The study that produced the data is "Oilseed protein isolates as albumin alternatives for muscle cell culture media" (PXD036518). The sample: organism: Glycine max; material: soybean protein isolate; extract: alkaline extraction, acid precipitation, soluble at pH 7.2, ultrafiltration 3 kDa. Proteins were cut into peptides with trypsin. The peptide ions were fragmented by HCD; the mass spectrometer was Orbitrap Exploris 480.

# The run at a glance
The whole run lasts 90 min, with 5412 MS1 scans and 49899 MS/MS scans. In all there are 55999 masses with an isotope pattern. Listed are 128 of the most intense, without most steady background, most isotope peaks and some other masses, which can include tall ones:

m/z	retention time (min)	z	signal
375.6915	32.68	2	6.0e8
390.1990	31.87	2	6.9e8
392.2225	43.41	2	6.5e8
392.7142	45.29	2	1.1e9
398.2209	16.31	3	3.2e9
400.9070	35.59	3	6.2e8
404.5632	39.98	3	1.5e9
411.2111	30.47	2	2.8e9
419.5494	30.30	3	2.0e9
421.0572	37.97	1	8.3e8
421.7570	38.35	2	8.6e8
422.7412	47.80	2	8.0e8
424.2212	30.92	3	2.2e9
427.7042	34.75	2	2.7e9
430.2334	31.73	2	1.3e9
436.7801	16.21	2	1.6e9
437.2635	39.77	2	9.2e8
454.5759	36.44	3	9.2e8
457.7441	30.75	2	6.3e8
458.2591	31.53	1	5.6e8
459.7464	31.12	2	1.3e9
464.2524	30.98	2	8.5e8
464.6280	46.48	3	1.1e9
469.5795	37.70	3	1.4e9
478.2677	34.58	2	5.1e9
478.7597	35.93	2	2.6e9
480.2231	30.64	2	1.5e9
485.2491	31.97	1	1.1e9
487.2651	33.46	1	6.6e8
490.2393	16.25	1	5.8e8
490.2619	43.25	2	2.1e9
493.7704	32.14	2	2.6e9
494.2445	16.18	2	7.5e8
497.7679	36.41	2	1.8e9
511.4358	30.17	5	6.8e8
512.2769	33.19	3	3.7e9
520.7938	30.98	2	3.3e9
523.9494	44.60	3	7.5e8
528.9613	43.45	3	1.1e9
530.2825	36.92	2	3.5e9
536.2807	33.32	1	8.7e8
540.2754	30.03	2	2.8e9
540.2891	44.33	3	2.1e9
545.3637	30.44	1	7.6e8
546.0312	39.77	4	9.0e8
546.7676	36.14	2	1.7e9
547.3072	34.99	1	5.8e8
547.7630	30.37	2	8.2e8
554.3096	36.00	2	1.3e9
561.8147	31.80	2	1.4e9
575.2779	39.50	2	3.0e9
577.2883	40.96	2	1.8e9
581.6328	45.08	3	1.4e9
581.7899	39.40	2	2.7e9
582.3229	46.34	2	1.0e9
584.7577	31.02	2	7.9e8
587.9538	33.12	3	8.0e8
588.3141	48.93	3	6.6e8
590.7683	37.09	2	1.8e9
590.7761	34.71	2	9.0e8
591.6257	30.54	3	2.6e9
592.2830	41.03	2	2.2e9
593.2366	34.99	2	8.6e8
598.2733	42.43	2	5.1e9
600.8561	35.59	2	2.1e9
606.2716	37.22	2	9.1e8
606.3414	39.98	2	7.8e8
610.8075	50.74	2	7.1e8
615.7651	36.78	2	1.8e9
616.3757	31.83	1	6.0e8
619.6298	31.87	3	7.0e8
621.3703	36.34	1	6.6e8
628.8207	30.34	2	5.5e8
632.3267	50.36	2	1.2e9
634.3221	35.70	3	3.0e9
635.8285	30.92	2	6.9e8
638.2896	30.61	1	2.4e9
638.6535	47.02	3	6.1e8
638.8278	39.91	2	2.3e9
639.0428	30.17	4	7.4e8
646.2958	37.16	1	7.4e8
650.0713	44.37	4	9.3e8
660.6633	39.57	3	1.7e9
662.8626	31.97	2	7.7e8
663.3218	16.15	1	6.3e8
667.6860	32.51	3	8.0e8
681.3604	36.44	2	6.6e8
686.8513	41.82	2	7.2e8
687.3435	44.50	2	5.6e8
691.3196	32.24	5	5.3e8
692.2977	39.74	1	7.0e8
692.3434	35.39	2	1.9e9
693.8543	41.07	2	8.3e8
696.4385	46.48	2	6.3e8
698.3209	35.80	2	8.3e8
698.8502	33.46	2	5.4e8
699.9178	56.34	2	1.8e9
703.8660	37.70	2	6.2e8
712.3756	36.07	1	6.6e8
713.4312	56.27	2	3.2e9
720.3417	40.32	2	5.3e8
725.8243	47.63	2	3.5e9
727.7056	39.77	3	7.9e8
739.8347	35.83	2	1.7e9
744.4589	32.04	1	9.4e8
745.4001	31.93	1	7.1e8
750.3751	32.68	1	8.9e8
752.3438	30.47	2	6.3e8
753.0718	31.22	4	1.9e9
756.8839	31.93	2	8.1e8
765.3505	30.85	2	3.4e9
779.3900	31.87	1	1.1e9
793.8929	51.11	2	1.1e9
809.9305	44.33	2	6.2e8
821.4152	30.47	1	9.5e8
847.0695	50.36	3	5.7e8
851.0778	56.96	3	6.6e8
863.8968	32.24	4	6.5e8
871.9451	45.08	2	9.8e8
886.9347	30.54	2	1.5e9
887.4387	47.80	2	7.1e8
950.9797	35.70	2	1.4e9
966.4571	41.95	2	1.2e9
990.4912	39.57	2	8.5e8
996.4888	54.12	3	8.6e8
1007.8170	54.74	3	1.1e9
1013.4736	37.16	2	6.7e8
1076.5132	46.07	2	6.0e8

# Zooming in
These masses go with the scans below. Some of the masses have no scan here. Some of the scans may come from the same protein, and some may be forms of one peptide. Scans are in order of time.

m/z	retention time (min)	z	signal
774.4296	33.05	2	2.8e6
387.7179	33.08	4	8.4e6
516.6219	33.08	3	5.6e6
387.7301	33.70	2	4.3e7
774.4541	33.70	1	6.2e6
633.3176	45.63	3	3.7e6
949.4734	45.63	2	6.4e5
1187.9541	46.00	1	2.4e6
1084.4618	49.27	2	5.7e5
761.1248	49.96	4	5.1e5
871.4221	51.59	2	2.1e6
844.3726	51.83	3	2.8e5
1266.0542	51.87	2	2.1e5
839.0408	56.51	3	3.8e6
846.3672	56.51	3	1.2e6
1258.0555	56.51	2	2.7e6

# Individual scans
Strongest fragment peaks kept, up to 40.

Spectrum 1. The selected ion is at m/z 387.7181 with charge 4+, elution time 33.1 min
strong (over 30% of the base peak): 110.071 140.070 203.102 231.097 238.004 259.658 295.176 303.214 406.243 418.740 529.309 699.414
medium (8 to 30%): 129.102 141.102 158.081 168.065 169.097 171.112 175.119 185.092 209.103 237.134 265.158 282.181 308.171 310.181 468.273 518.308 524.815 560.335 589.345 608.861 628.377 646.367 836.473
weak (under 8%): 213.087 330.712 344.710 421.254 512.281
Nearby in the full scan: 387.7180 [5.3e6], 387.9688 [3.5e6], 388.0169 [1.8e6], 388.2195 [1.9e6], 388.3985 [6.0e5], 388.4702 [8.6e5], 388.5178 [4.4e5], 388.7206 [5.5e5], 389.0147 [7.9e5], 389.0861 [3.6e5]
Leading candidate: TETPAIVHAVPEKR - near certain
Protein: Cupin type-1 domain-containing protein (LOC100813415, I1LHP6)
What each peak is: 110.071 = H immonium, 141.102 = int(PA-28), 169.097 = int(PA), 171.112 = int(AV), 175.119 = y(1), 203.102 = a(2), 209.103 = int(HA), 213.087 = b(2)-18, 231.097 = b(2), 237.134 = int(VH), 265.158 = y(4)^2, 282.181 = int(PAI), 303.214 = y(2), 308.171 = int(VHA), 406.243 = y(11)^3, 418.740 = y(7)^2, 421.254 = int(AIVH), 468.273 = y(8)^2, 512.281 = y(4)-17, 518.308 = int(PAIVH), 524.815 = y(9)^2, 529.309 = y(4), 560.335 = y(10)^2, 589.345 = int(PAIVHA), 608.861 = y(11)^2, 628.377 = y(5), 699.414 = y(6), 836.473 = y(7)

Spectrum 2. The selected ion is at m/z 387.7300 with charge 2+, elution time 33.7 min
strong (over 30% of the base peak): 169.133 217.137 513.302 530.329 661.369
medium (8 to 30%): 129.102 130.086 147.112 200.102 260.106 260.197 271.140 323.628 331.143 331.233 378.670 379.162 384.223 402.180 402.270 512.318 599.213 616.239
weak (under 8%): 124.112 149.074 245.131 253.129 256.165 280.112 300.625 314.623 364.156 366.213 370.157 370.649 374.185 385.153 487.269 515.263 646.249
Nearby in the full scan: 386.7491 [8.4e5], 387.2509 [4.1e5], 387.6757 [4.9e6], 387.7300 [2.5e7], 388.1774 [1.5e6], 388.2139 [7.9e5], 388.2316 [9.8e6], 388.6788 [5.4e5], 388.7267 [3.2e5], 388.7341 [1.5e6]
Leading candidate: IMQAALK - near certain
Protein: Cupin type-1 domain-containing protein (LOC100813415, I1LHP6)
What each peak is: 129.102 = y(1)-18, 130.086 = y(1)-17, 147.112 = y(1), 200.102 = int(QA), 217.137 = a(2), 245.131 = b(2), 256.165 = int(AAL), 260.106 = int(MQ), 260.197 = y(2), 271.140 = int(QAA), 331.143 = int(MQA), 331.233 = y(3), 384.223 = int(QAAL), 402.180 = int(MQAA), 402.270 = y(4), 487.269 = a(5), 513.302 = y(5)-17, 515.263 = b(5), 530.329 = y(5), 661.369 = y(6)

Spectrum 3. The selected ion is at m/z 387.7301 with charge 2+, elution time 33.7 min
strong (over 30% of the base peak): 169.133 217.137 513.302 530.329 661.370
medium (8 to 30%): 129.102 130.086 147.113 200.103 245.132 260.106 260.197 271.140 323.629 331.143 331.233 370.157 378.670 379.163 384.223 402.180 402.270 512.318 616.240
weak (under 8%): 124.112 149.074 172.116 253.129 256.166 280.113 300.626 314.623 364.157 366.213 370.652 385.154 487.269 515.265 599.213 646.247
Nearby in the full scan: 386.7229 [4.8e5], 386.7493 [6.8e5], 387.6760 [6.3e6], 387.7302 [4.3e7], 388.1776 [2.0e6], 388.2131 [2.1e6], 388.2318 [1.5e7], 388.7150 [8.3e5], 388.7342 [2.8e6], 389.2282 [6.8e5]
The same precursor as scan 2 and at about the same time. Recurring here: that scan's b(2), b(5), y(1), y(2), y(3), y(4), y(5) and y(6).
Leading candidate: IMQAALK - near certain
Protein: Cupin type-1 domain-containing protein (LOC100813415, I1LHP6)
What each peak is: 129.102 = y(1)-18, 130.086 = y(1)-17, 147.113 = y(1), 200.103 = int(QA), 217.137 = a(2), 245.132 = b(2), 256.166 = int(AAL), 260.106 = int(MQ), 260.197 = y(2), 271.140 = int(QAA), 331.143 = int(MQA), 331.233 = y(3), 384.223 = int(QAAL), 402.180 = int(MQAA), 402.270 = y(4), 487.269 = a(5), 513.302 = y(5)-17, 515.265 = b(5), 530.329 = y(5), 661.370 = y(6)

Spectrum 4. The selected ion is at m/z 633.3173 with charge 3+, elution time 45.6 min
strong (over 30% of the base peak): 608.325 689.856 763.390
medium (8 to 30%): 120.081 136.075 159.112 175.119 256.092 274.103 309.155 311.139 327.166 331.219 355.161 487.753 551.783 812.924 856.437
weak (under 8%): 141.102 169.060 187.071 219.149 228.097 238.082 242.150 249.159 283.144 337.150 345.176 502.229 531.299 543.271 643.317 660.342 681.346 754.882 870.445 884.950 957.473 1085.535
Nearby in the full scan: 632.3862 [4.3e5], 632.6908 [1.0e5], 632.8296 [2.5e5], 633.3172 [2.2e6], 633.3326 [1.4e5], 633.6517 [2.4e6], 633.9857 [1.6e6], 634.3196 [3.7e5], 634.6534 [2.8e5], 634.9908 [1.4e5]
Leading candidate: EGSVFYIQSNLEAERR - near certain
Protein: Cupin type-1 domain-containing protein (LOC100813415, I1LHP6)
What each peak is: 120.081 = F immonium, 136.075 = Y immonium, 169.060 = b(2)-18, 175.119 = y(1), 187.071 = b(2), 242.150 = int(IQ), 256.092 = b(3)-18, 274.103 = b(3), 283.144 = int(FY-28), 311.139 = int(FY), 331.219 = y(2), 355.161 = b(4)-18, 487.753 = y(8)^2, 502.229 = b(5)-18, 531.299 = y(4), 543.271 = y(9)-17^2, 551.783 = y(9)^2, 608.325 = y(10)^2, 643.317 = y(5)-17, 660.342 = y(5), 681.346 = y(11)-17^2, 689.856 = y(11)^2, 754.882 = y(12)-17^2, 763.390 = y(12)^2, 812.924 = y(13)^2, 856.437 = y(14)^2, 870.445 = y(7)-17, 884.950 = y(15)^2, 957.473 = y(8)-17, 1085.535 = y(9)-17

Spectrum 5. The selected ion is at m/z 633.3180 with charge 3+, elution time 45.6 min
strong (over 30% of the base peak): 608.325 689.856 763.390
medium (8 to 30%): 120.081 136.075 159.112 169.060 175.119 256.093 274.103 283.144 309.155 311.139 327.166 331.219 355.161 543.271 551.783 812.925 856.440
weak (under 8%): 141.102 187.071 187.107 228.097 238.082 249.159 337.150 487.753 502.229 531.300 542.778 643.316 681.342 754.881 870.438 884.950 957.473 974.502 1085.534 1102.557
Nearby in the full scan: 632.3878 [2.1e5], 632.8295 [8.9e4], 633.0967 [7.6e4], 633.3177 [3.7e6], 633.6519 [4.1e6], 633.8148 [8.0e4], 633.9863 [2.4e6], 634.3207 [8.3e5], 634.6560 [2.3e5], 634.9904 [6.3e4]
Same precursor as scan 4 and at about the same time. Recurring here: scan 4's y(8)^2, y(9)^2, y(10)^2, y(11)^2, y(12)^2, y(13)^2, y(14)^2 and y(15)^2.
Leading candidate: EGSVFYIQSNLEAERR - near certain
Protein: Cupin type-1 domain-containing protein (LOC100813415, I1LHP6)
What each peak is: 120.081 = F immonium, 136.075 = Y immonium, 159.112 = int(SV-28), 169.060 = b(2)-18, 175.119 = y(1), 187.071 = b(2), 187.107 = int(SV), 256.093 = b(3)-18, 274.103 = b(3), 283.144 = int(FY-28), 311.139 = int(FY), 331.219 = y(2), 355.161 = b(4)-18, 487.753 = y(8)^2, 502.229 = b(5)-18, 531.300 = y(4), 542.778 = y(9)-18^2, 543.271 = y(9)-17^2, 551.783 = y(9)^2, 608.325 = y(10)^2, 643.316 = y(5)-17, 681.342 = y(11)-17^2, 689.856 = y(11)^2, 754.881 = y(12)-17^2, 763.390 = y(12)^2, 812.925 = y(13)^2, 856.440 = y(14)^2, 870.438 = y(7)-17, 884.950 = y(15)^2, 957.473 = y(8)-17, 974.502 = y(8), 1085.534 = y(9)-17, 1102.557 = y(9)

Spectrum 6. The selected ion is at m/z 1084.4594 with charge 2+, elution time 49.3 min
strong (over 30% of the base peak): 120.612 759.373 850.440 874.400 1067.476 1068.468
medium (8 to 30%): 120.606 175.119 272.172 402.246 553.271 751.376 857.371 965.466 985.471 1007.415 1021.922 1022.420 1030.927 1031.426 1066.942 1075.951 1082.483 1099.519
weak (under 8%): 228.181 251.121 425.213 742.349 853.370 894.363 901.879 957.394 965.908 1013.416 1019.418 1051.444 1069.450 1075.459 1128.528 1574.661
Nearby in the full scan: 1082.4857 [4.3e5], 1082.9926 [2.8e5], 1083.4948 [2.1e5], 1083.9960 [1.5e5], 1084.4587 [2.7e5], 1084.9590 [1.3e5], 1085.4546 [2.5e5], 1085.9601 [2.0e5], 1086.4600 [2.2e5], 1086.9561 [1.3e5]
Leading candidate: MFTNTDDNTYDPSIGAYSR - very likely
Protein: Cupin type-1 domain-containing protein (LOC100813415, I1LHP6)
What each peak is: 175.119 = y(1), 251.121 = a(2), 425.213 = y(3), 553.271 = y(5), 850.440 = y(8), 965.466 = y(9), 1075.459 = precursor-18^2, 1075.951 = precursor-17^2, 1128.528 = y(10)

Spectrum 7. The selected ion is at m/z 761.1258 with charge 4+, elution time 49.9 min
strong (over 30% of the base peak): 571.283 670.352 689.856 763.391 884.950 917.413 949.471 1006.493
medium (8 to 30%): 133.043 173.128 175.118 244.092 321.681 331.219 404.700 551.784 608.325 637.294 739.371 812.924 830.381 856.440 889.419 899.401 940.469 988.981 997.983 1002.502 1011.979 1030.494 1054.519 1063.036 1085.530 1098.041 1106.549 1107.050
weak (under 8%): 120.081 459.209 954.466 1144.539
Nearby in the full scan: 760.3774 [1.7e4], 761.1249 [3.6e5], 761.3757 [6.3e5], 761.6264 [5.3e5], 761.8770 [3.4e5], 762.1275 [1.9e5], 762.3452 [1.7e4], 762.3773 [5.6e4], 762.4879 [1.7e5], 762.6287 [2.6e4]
Against scan 5, this peptide measures about 1143.54 Da heavier. Recurring here: scan 5's y(2), y(9)^2, y(10)^2, y(11)^2, y(12)^2, y(13)^2, y(14)^2 and y(15)^2.
Leading candidate: LREGDVC[Carbamidomethyl]SLNEGSVFYIQSNLEAERR - near certain
Protein: Cupin type-1 domain-containing protein (LOC100813415, I1LHP6)
What each peak is: 120.081 = F immonium, 133.043 = C(cam) immonium, 175.118 = y(1), 244.092 = int(NE), 331.219 = y(2), 459.209 = b(8)^2, 551.784 = y(9)^2, 571.283 = b(5), 608.325 = y(10)^2, 637.294 = b(11)^2, 670.352 = b(6), 689.856 = y(11)^2, 763.391 = y(12)^2, 812.924 = y(13)^2, 830.381 = b(7), 856.440 = y(14)^2, 884.950 = y(15)^2, 889.419 = a(8), 899.401 = b(8)-18, 917.413 = b(8), 940.469 = y(16)-18^2, 949.471 = y(16)^2, 997.983 = y(17)-17^2, 1002.502 = a(9), 1006.493 = y(17)^2, 1030.494 = b(9), 1054.519 = y(18)-17^2, 1063.036 = y(18)^2, 1085.530 = y(9)-17, 1098.041 = y(19)-17^2, 1106.549 = y(19)^2, 1107.050 = y(19)^2 isotope, 1144.539 = b(10)

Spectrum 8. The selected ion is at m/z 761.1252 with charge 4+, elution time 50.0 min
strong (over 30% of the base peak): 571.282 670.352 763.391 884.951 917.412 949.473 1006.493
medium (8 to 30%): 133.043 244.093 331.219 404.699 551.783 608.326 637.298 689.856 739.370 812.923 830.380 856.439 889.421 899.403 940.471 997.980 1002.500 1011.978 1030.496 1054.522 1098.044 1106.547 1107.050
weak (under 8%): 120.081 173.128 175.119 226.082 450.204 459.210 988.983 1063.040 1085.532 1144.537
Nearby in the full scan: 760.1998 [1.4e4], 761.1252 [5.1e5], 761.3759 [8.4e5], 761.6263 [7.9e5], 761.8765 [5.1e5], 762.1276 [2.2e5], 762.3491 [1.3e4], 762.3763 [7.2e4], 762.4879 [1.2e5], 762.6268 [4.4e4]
The same precursor as scan 7 and at about the same time. Shared peaks include that scan's y(12)^2, y(13)^2, y(14)^2, y(15)^2, y(16)^2, y(17)^2, y(18)^2 and y(19)^2.
Leading candidate: LREGDVC[Carbamidomethyl]SLNEGSVFYIQSNLEAERR - near certain
Protein: Cupin type-1 domain-containing protein (LOC100813415, I1LHP6)
What each peak is: 120.081 = F immonium, 133.043 = C(cam) immonium, 175.119 = y(1), 226.082 = int(NE-18), 244.093 = int(NE), 331.219 = y(2), 450.204 = b(8)-18^2, 459.210 = b(8)^2, 551.783 = y(9)^2, 571.282 = b(5), 608.326 = y(10)^2, 637.298 = b(11)^2, 670.352 = b(6), 689.856 = y(11)^2, 763.391 = y(12)^2, 812.923 = y(13)^2, 830.380 = b(7), 856.439 = y(14)^2, 884.951 = y(15)^2, 889.421 = a(8), 899.403 = b(8)-18, 917.412 = b(8), 940.471 = y(16)-18^2, 949.473 = y(16)^2, 997.980 = y(17)-17^2, 1002.500 = a(9), 1006.493 = y(17)^2, 1030.496 = b(9), 1054.522 = y(18)-17^2, 1063.040 = y(18)^2, 1085.532 = y(9)-17, 1098.044 = y(19)-17^2, 1106.547 = y(19)^2, 1107.050 = y(19)^2 isotope, 1144.537 = b(10)

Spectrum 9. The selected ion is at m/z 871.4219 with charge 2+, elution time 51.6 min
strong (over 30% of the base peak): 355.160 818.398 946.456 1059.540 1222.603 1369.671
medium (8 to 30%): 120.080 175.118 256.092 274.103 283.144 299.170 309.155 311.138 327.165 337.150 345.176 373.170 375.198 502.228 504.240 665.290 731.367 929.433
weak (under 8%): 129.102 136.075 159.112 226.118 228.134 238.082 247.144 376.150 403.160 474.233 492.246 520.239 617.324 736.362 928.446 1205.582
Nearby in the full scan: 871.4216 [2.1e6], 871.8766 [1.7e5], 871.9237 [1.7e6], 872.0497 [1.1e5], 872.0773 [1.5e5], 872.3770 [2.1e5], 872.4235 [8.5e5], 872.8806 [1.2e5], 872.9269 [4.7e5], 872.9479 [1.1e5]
Relative to scan 4, this peptide measures about 156.10 Da lighter. The peaks in common include scan 4's b(3) and y(1). Shifted by that mass: scan 4's y(4) to 375.198 (y(3) here), y(5) to 504.240 (y(4) here).
Leading candidate: EGSVFYIQSNLEAER - near certain
Protein: Cupin type-1 domain-containing protein (LOC100813415, I1LHP6)
What each peak is: 120.080 = F immonium, 136.075 = Y immonium, 175.118 = y(1), 228.134 = int(NL), 247.144 = int(VF), 256.092 = b(3)-18, 274.103 = b(3), 283.144 = int(FY-28), 311.138 = int(FY), 345.176 = a(4), 355.160 = b(4)-18, 373.170 = b(4), 375.198 = y(3), 492.246 = a(5), 502.228 = b(5)-18, 504.240 = y(4), 520.239 = b(5), 617.324 = y(5), 665.290 = b(6)-18, 731.367 = y(6), 818.398 = y(7), 928.446 = y(8)-18, 929.433 = y(8)-17, 946.456 = y(8), 1059.540 = y(9), 1205.582 = y(10)-17, 1222.603 = y(10), 1369.671 = y(11)

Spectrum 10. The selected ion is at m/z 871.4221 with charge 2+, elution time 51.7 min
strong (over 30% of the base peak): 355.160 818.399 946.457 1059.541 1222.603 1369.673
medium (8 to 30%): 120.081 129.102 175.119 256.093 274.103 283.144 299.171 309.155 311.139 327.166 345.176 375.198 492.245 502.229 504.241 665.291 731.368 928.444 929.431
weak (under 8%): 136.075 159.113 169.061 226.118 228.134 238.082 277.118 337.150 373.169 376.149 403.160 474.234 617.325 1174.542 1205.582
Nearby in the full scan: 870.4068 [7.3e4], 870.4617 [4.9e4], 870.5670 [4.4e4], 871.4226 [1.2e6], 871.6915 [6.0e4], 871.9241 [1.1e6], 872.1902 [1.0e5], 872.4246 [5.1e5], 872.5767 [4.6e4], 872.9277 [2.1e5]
The same precursor as scan 9 and at about the same time. Shared peaks include scan 9's y(4), y(5), y(6), y(7), y(8), y(9), y(10) and y(11).
Leading candidate: EGSVFYIQSNLEAER - near certain
Protein: Cupin type-1 domain-containing protein (LOC100813415, I1LHP6)
What each peak is: 120.081 = F immonium, 136.075 = Y immonium, 169.061 = b(2)-18, 175.119 = y(1), 228.134 = int(NL), 256.093 = b(3)-18, 274.103 = b(3), 283.144 = int(FY-28), 311.139 = int(FY), 345.176 = a(4), 355.160 = b(4)-18, 373.169 = b(4), 375.198 = y(3), 492.245 = int(YIQS), 502.229 = b(5)-18, 504.241 = y(4), 617.325 = y(5), 665.291 = b(6)-18, 731.368 = y(6), 818.399 = y(7), 928.444 = y(8)-18, 929.431 = y(8)-17, 946.457 = y(8), 1059.541 = y(9), 1205.582 = y(10)-17, 1222.603 = y(10), 1369.673 = y(11)

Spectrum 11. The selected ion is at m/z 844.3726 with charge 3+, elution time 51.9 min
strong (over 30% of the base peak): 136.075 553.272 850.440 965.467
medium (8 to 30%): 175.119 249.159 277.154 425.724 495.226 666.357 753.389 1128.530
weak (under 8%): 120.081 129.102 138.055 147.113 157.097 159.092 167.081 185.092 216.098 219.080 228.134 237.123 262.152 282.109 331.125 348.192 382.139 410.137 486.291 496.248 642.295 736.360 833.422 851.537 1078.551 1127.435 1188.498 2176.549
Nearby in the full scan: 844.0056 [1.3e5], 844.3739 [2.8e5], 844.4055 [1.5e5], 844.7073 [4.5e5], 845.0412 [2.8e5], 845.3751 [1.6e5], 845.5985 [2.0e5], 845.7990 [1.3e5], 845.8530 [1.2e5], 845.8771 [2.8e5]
Relative to scan 6, the neutral mass is about 363.19 Da heavier. The peaks in common include that scan's y(1), y(5), y(8), y(9) and y(10).
Leading candidate: IYAM[Oxidation]FTNTDDNTYDPSIGAYSR - near certain
Protein: Cupin type-1 domain-containing protein (LOC100813415, I1LHP6)
What each peak is: 120.081 = F immonium, 136.075 = Y immonium, 157.097 = int(PS-28), 167.081 = int(PS-18), 175.119 = y(1), 185.092 = int(PS), 216.098 = int(TN), 219.080 = int(AM[Oxidation]), 249.159 = a(2), 262.152 = y(2), 277.154 = b(2), 331.125 = int(NTD), 348.192 = b(3), 425.724 = y(8)^2, 495.226 = b(4), 496.248 = y(4), 553.272 = y(5), 642.295 = b(5), 666.357 = y(6), 736.360 = y(7)-17, 753.389 = y(7), 833.422 = y(8)-17, 850.440 = y(8), 965.467 = y(9), 1128.530 = y(10)

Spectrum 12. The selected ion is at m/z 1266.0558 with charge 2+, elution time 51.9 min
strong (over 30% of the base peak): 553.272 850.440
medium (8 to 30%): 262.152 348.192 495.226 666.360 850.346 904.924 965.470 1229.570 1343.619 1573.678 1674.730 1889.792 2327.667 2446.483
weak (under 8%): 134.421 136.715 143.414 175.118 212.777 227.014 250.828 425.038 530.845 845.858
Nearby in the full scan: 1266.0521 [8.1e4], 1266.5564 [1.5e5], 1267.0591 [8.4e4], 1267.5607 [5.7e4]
Same neutral mass as scan 11, at another charge and at about the same time. The peaks in common include that scan's b(3), b(4), y(1), y(2), y(5), y(6), y(8) and y(9).
Leading candidate: IYAM[Oxidation]FTNTDDNTYDPSIGAYSR - near certain
Protein: Cupin type-1 domain-containing protein (LOC100813415, I1LHP6)
What each peak is: 175.118 = y(1), 262.152 = y(2), 348.192 = b(3), 495.226 = b(4), 553.272 = y(5), 666.360 = y(6), 850.440 = y(8), 965.470 = y(9), 1229.570 = y(11), 1343.619 = y(12), 1573.678 = y(14), 1674.730 = y(15), 1889.792 = y(17)

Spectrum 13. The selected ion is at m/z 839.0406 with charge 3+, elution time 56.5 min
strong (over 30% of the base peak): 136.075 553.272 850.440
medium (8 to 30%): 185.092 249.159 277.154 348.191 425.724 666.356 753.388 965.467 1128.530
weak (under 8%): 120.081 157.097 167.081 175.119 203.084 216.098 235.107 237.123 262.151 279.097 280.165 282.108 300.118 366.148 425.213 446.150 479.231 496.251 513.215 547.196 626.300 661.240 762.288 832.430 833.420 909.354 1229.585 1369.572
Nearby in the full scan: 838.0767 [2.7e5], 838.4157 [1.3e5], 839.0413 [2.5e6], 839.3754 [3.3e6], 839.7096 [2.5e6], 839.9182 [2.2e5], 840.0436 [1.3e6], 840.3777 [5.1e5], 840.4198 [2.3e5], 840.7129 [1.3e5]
Relative to scan 11, this peptide measures about 16.00 Da lighter. Shared peaks include scan 11's y(4), y(5), y(6), y(7), y(8), y(8)^2, y(9) and y(10). Moved by the same mass: scan 11's b(4) to 479.231, b(5) to 626.300.
Leading candidate: IYAMFTNTDDNTYDPSIGAYSR - near certain
Protein: Cupin type-1 domain-containing protein (LOC100813415, I1LHP6)
What each peak is: 120.081 = F immonium, 136.075 = Y immonium, 157.097 = int(PS-28), 167.081 = int(PS-18), 175.119 = y(1), 185.092 = int(PS), 203.084 = int(AM), 216.098 = int(TN), 235.107 = int(YA), 249.159 = a(2), 262.151 = y(2), 277.154 = b(2), 279.097 = int(YD), 282.108 = int(DPS-18), 300.118 = int(DPS), 348.191 = b(3), 366.148 = int(YAM), 425.213 = y(3), 425.724 = y(8)^2, 446.150 = int(NTDD), 479.231 = b(4), 496.251 = y(4), 513.215 = int(YAMF), 553.272 = y(5), 626.300 = b(5), 666.356 = y(6), 753.388 = y(7), 832.430 = y(8)-18, 833.420 = y(8)-17, 850.440 = y(8), 965.467 = y(9), 1128.530 = y(10), 1229.585 = y(11), 1369.572 = b(12)-18

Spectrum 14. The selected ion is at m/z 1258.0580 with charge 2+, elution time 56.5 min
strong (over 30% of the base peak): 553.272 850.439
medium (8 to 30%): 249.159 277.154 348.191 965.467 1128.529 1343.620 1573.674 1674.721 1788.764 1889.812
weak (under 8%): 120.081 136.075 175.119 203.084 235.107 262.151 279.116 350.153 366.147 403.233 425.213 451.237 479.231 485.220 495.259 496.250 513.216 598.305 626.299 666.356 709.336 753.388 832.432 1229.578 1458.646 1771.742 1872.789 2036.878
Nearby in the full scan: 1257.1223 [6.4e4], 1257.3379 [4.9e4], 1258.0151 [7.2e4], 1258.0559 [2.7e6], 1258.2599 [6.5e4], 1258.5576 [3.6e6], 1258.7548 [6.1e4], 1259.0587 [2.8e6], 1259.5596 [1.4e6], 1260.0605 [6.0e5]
Same neutral mass as scan 13, in a different charge state and at about the same time. Recurring here: scan 13's y(4), y(5), y(6), y(7), y(8), y(9), y(10) and y(11).
Leading candidate: IYAMFTNTDDNTYDPSIGAYSR - near certain
Protein: Cupin type-1 domain-containing protein (LOC100813415, I1LHP6)
What each peak is: 120.081 = F immonium, 136.075 = Y immonium, 175.119 = y(1), 203.084 = int(AM), 235.107 = int(YA), 249.159 = a(2), 262.151 = y(2), 277.154 = b(2), 279.116 = int(MF), 348.191 = b(3), 350.153 = int(AMF), 366.147 = int(YAM), 425.213 = y(3), 451.237 = a(4), 479.231 = b(4), 496.250 = y(4), 513.216 = int(YAMF), 553.272 = y(5), 598.305 = a(5), 626.299 = b(5), 666.356 = y(6), 709.336 = b(6)-18, 753.388 = y(7), 832.432 = y(8)-18, 850.439 = y(8), 965.467 = y(9), 1128.529 = y(10), 1229.578 = y(11), 1343.620 = y(12), 1458.646 = y(13), 1573.674 = y(14), 1674.721 = y(15), 1771.742 = y(16)-17, 1788.764 = y(16), 1872.789 = y(17)-17, 1889.812 = y(17), 2036.878 = y(18)

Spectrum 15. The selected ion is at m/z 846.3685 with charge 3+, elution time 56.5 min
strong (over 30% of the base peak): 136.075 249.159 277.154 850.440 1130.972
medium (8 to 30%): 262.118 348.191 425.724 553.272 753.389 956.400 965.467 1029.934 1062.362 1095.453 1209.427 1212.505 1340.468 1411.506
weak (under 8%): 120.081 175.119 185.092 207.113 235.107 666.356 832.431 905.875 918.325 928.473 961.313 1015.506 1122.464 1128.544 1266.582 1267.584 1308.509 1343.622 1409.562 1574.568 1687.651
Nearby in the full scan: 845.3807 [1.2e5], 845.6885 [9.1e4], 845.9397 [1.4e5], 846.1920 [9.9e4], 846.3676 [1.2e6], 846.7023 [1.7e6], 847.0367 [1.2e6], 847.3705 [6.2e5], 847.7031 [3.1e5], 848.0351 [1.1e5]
Against scan 14, the neutral mass is about 21.98 Da heavier. Shared peaks include scan 14's b(3), y(1), y(5), y(6), y(7), y(8), y(9) and y(12).
Leading candidate: IYAMFTNTDDNTYDPSIGAYSR with a sodium ion in place of a proton (+21.982 Da); the site is not settled - very likely
Protein: Cupin type-1 domain-containing protein (LOC100813415, I1LHP6)
What each peak is: 120.081 = F immonium, 136.075 = Y immonium, 175.119 = y(1), 185.092 = int(PS), 207.113 = int(YA-28), 235.107 = int(YA), 249.159 = a(2), 277.154 = b(2), 348.191 = b(3), 425.724 = y(8)^2, 553.272 = y(5), 666.356 = y(6), 753.389 = y(7), 832.431 = y(8)-18, 850.440 = y(8), 905.875 = y(16)^2, 956.400 = y(17)^2, 965.467 = y(9), 1029.934 = y(18)^2, 1095.453 = y(19)^2, 1122.464 = y(20)-17^2, 1130.972 = y(20)^2, 1212.505 = y(21)^2, 1308.509 = b(11), 1343.622 = y(12), 1409.562 = b(12), 1687.651 = b(14)

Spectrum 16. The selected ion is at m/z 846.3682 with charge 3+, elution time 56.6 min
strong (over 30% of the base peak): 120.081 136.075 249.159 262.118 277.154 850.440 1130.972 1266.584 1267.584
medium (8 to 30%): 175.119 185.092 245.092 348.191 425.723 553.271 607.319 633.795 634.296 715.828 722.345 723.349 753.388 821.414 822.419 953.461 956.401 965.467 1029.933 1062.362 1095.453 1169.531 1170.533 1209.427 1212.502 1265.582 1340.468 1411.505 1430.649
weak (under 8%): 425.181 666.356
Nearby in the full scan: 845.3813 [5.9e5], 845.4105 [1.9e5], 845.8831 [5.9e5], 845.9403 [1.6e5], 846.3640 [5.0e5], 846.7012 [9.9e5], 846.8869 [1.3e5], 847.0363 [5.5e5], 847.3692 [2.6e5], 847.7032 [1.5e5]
Same precursor as scan 15 and at about the same time. Recurring here: that scan's y(8), y(8)^2, y(9), y(17)^2, y(18)^2, y(19)^2, y(20)^2 and y(21)^2.
Leading candidate: IYAMFTNTDDNTYDPSIGAYSR with a sodium ion in place of a proton (+21.982 Da); the site is not settled - very likely
Protein: Cupin type-1 domain-containing protein (LOC100813415, I1LHP6)
What each peak is: 120.081 = F immonium, 136.075 = Y immonium, 175.119 = y(1), 185.092 = int(PS), 249.159 = a(2), 277.154 = b(2), 348.191 = b(3), 425.723 = y(8)^2, 553.271 = y(5), 666.356 = y(6), 753.388 = y(7), 850.440 = y(8), 956.401 = y(17)^2, 965.467 = y(9), 1029.933 = y(18)^2, 1095.453 = y(19)^2, 1130.972 = y(20)^2, 1212.502 = y(21)^2

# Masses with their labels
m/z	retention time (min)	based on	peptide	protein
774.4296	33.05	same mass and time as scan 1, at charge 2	TETPAIVHAVPEKR	Cupin type-1 domain-containing protein (I1LHP6)
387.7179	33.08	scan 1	TETPAIVHAVPEKR	Cupin type-1 domain-containing protein (I1LHP6)
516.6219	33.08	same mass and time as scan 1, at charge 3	TETPAIVHAVPEKR	Cupin type-1 domain-containing protein (I1LHP6)
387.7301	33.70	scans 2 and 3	IMQAALK	Cupin type-1 domain-containing protein (I1LHP6)
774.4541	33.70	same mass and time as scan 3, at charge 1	IMQAALK	Cupin type-1 domain-containing protein (I1LHP6)
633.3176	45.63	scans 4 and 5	EGSVFYIQSNLEAERR	Cupin type-1 domain-containing protein (I1LHP6)
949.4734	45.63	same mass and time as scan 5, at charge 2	EGSVFYIQSNLEAERR	Cupin type-1 domain-containing protein (I1LHP6)
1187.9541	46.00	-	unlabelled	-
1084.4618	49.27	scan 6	MFTNTDDNTYDPSIGAYSR	Cupin type-1 domain-containing protein (I1LHP6)
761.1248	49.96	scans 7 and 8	LREGDVC[Carbamidomethyl]SLNEGSVFYIQSNLEAERR	Cupin type-1 domain-containing protein (I1LHP6)
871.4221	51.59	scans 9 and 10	EGSVFYIQSNLEAER	Cupin type-1 domain-containing protein (I1LHP6)
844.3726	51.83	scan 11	IYAM[Oxidation]FTNTDDNTYDPSIGAYSR	Cupin type-1 domain-containing protein (I1LHP6)
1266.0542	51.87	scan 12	IYAM[Oxidation]FTNTDDNTYDPSIGAYSR	Cupin type-1 domain-containing protein (I1LHP6)
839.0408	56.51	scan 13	IYAMFTNTDDNTYDPSIGAYSR	Cupin type-1 domain-containing protein (I1LHP6)
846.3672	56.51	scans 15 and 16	IYAMFTNTDDNTYDPSIGAYSR + a sodium ion in place of a proton (+21.982 Da) (site open)	Cupin type-1 domain-containing protein (I1LHP6)
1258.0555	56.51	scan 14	IYAMFTNTDDNTYDPSIGAYSR	Cupin type-1 domain-containing protein (I1LHP6)

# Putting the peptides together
- Scans 1, 2, 3, 4, 5, 6, 7, 8, 9, 10, 11, 12, 13, 14, 15 and 16: 7 peptides of Cupin type-1 domain-containing protein (LOC100813415, I1LHP6). These scans cover residues 119-144, 148-169, 181-187 and 200-213 of its 696 residues.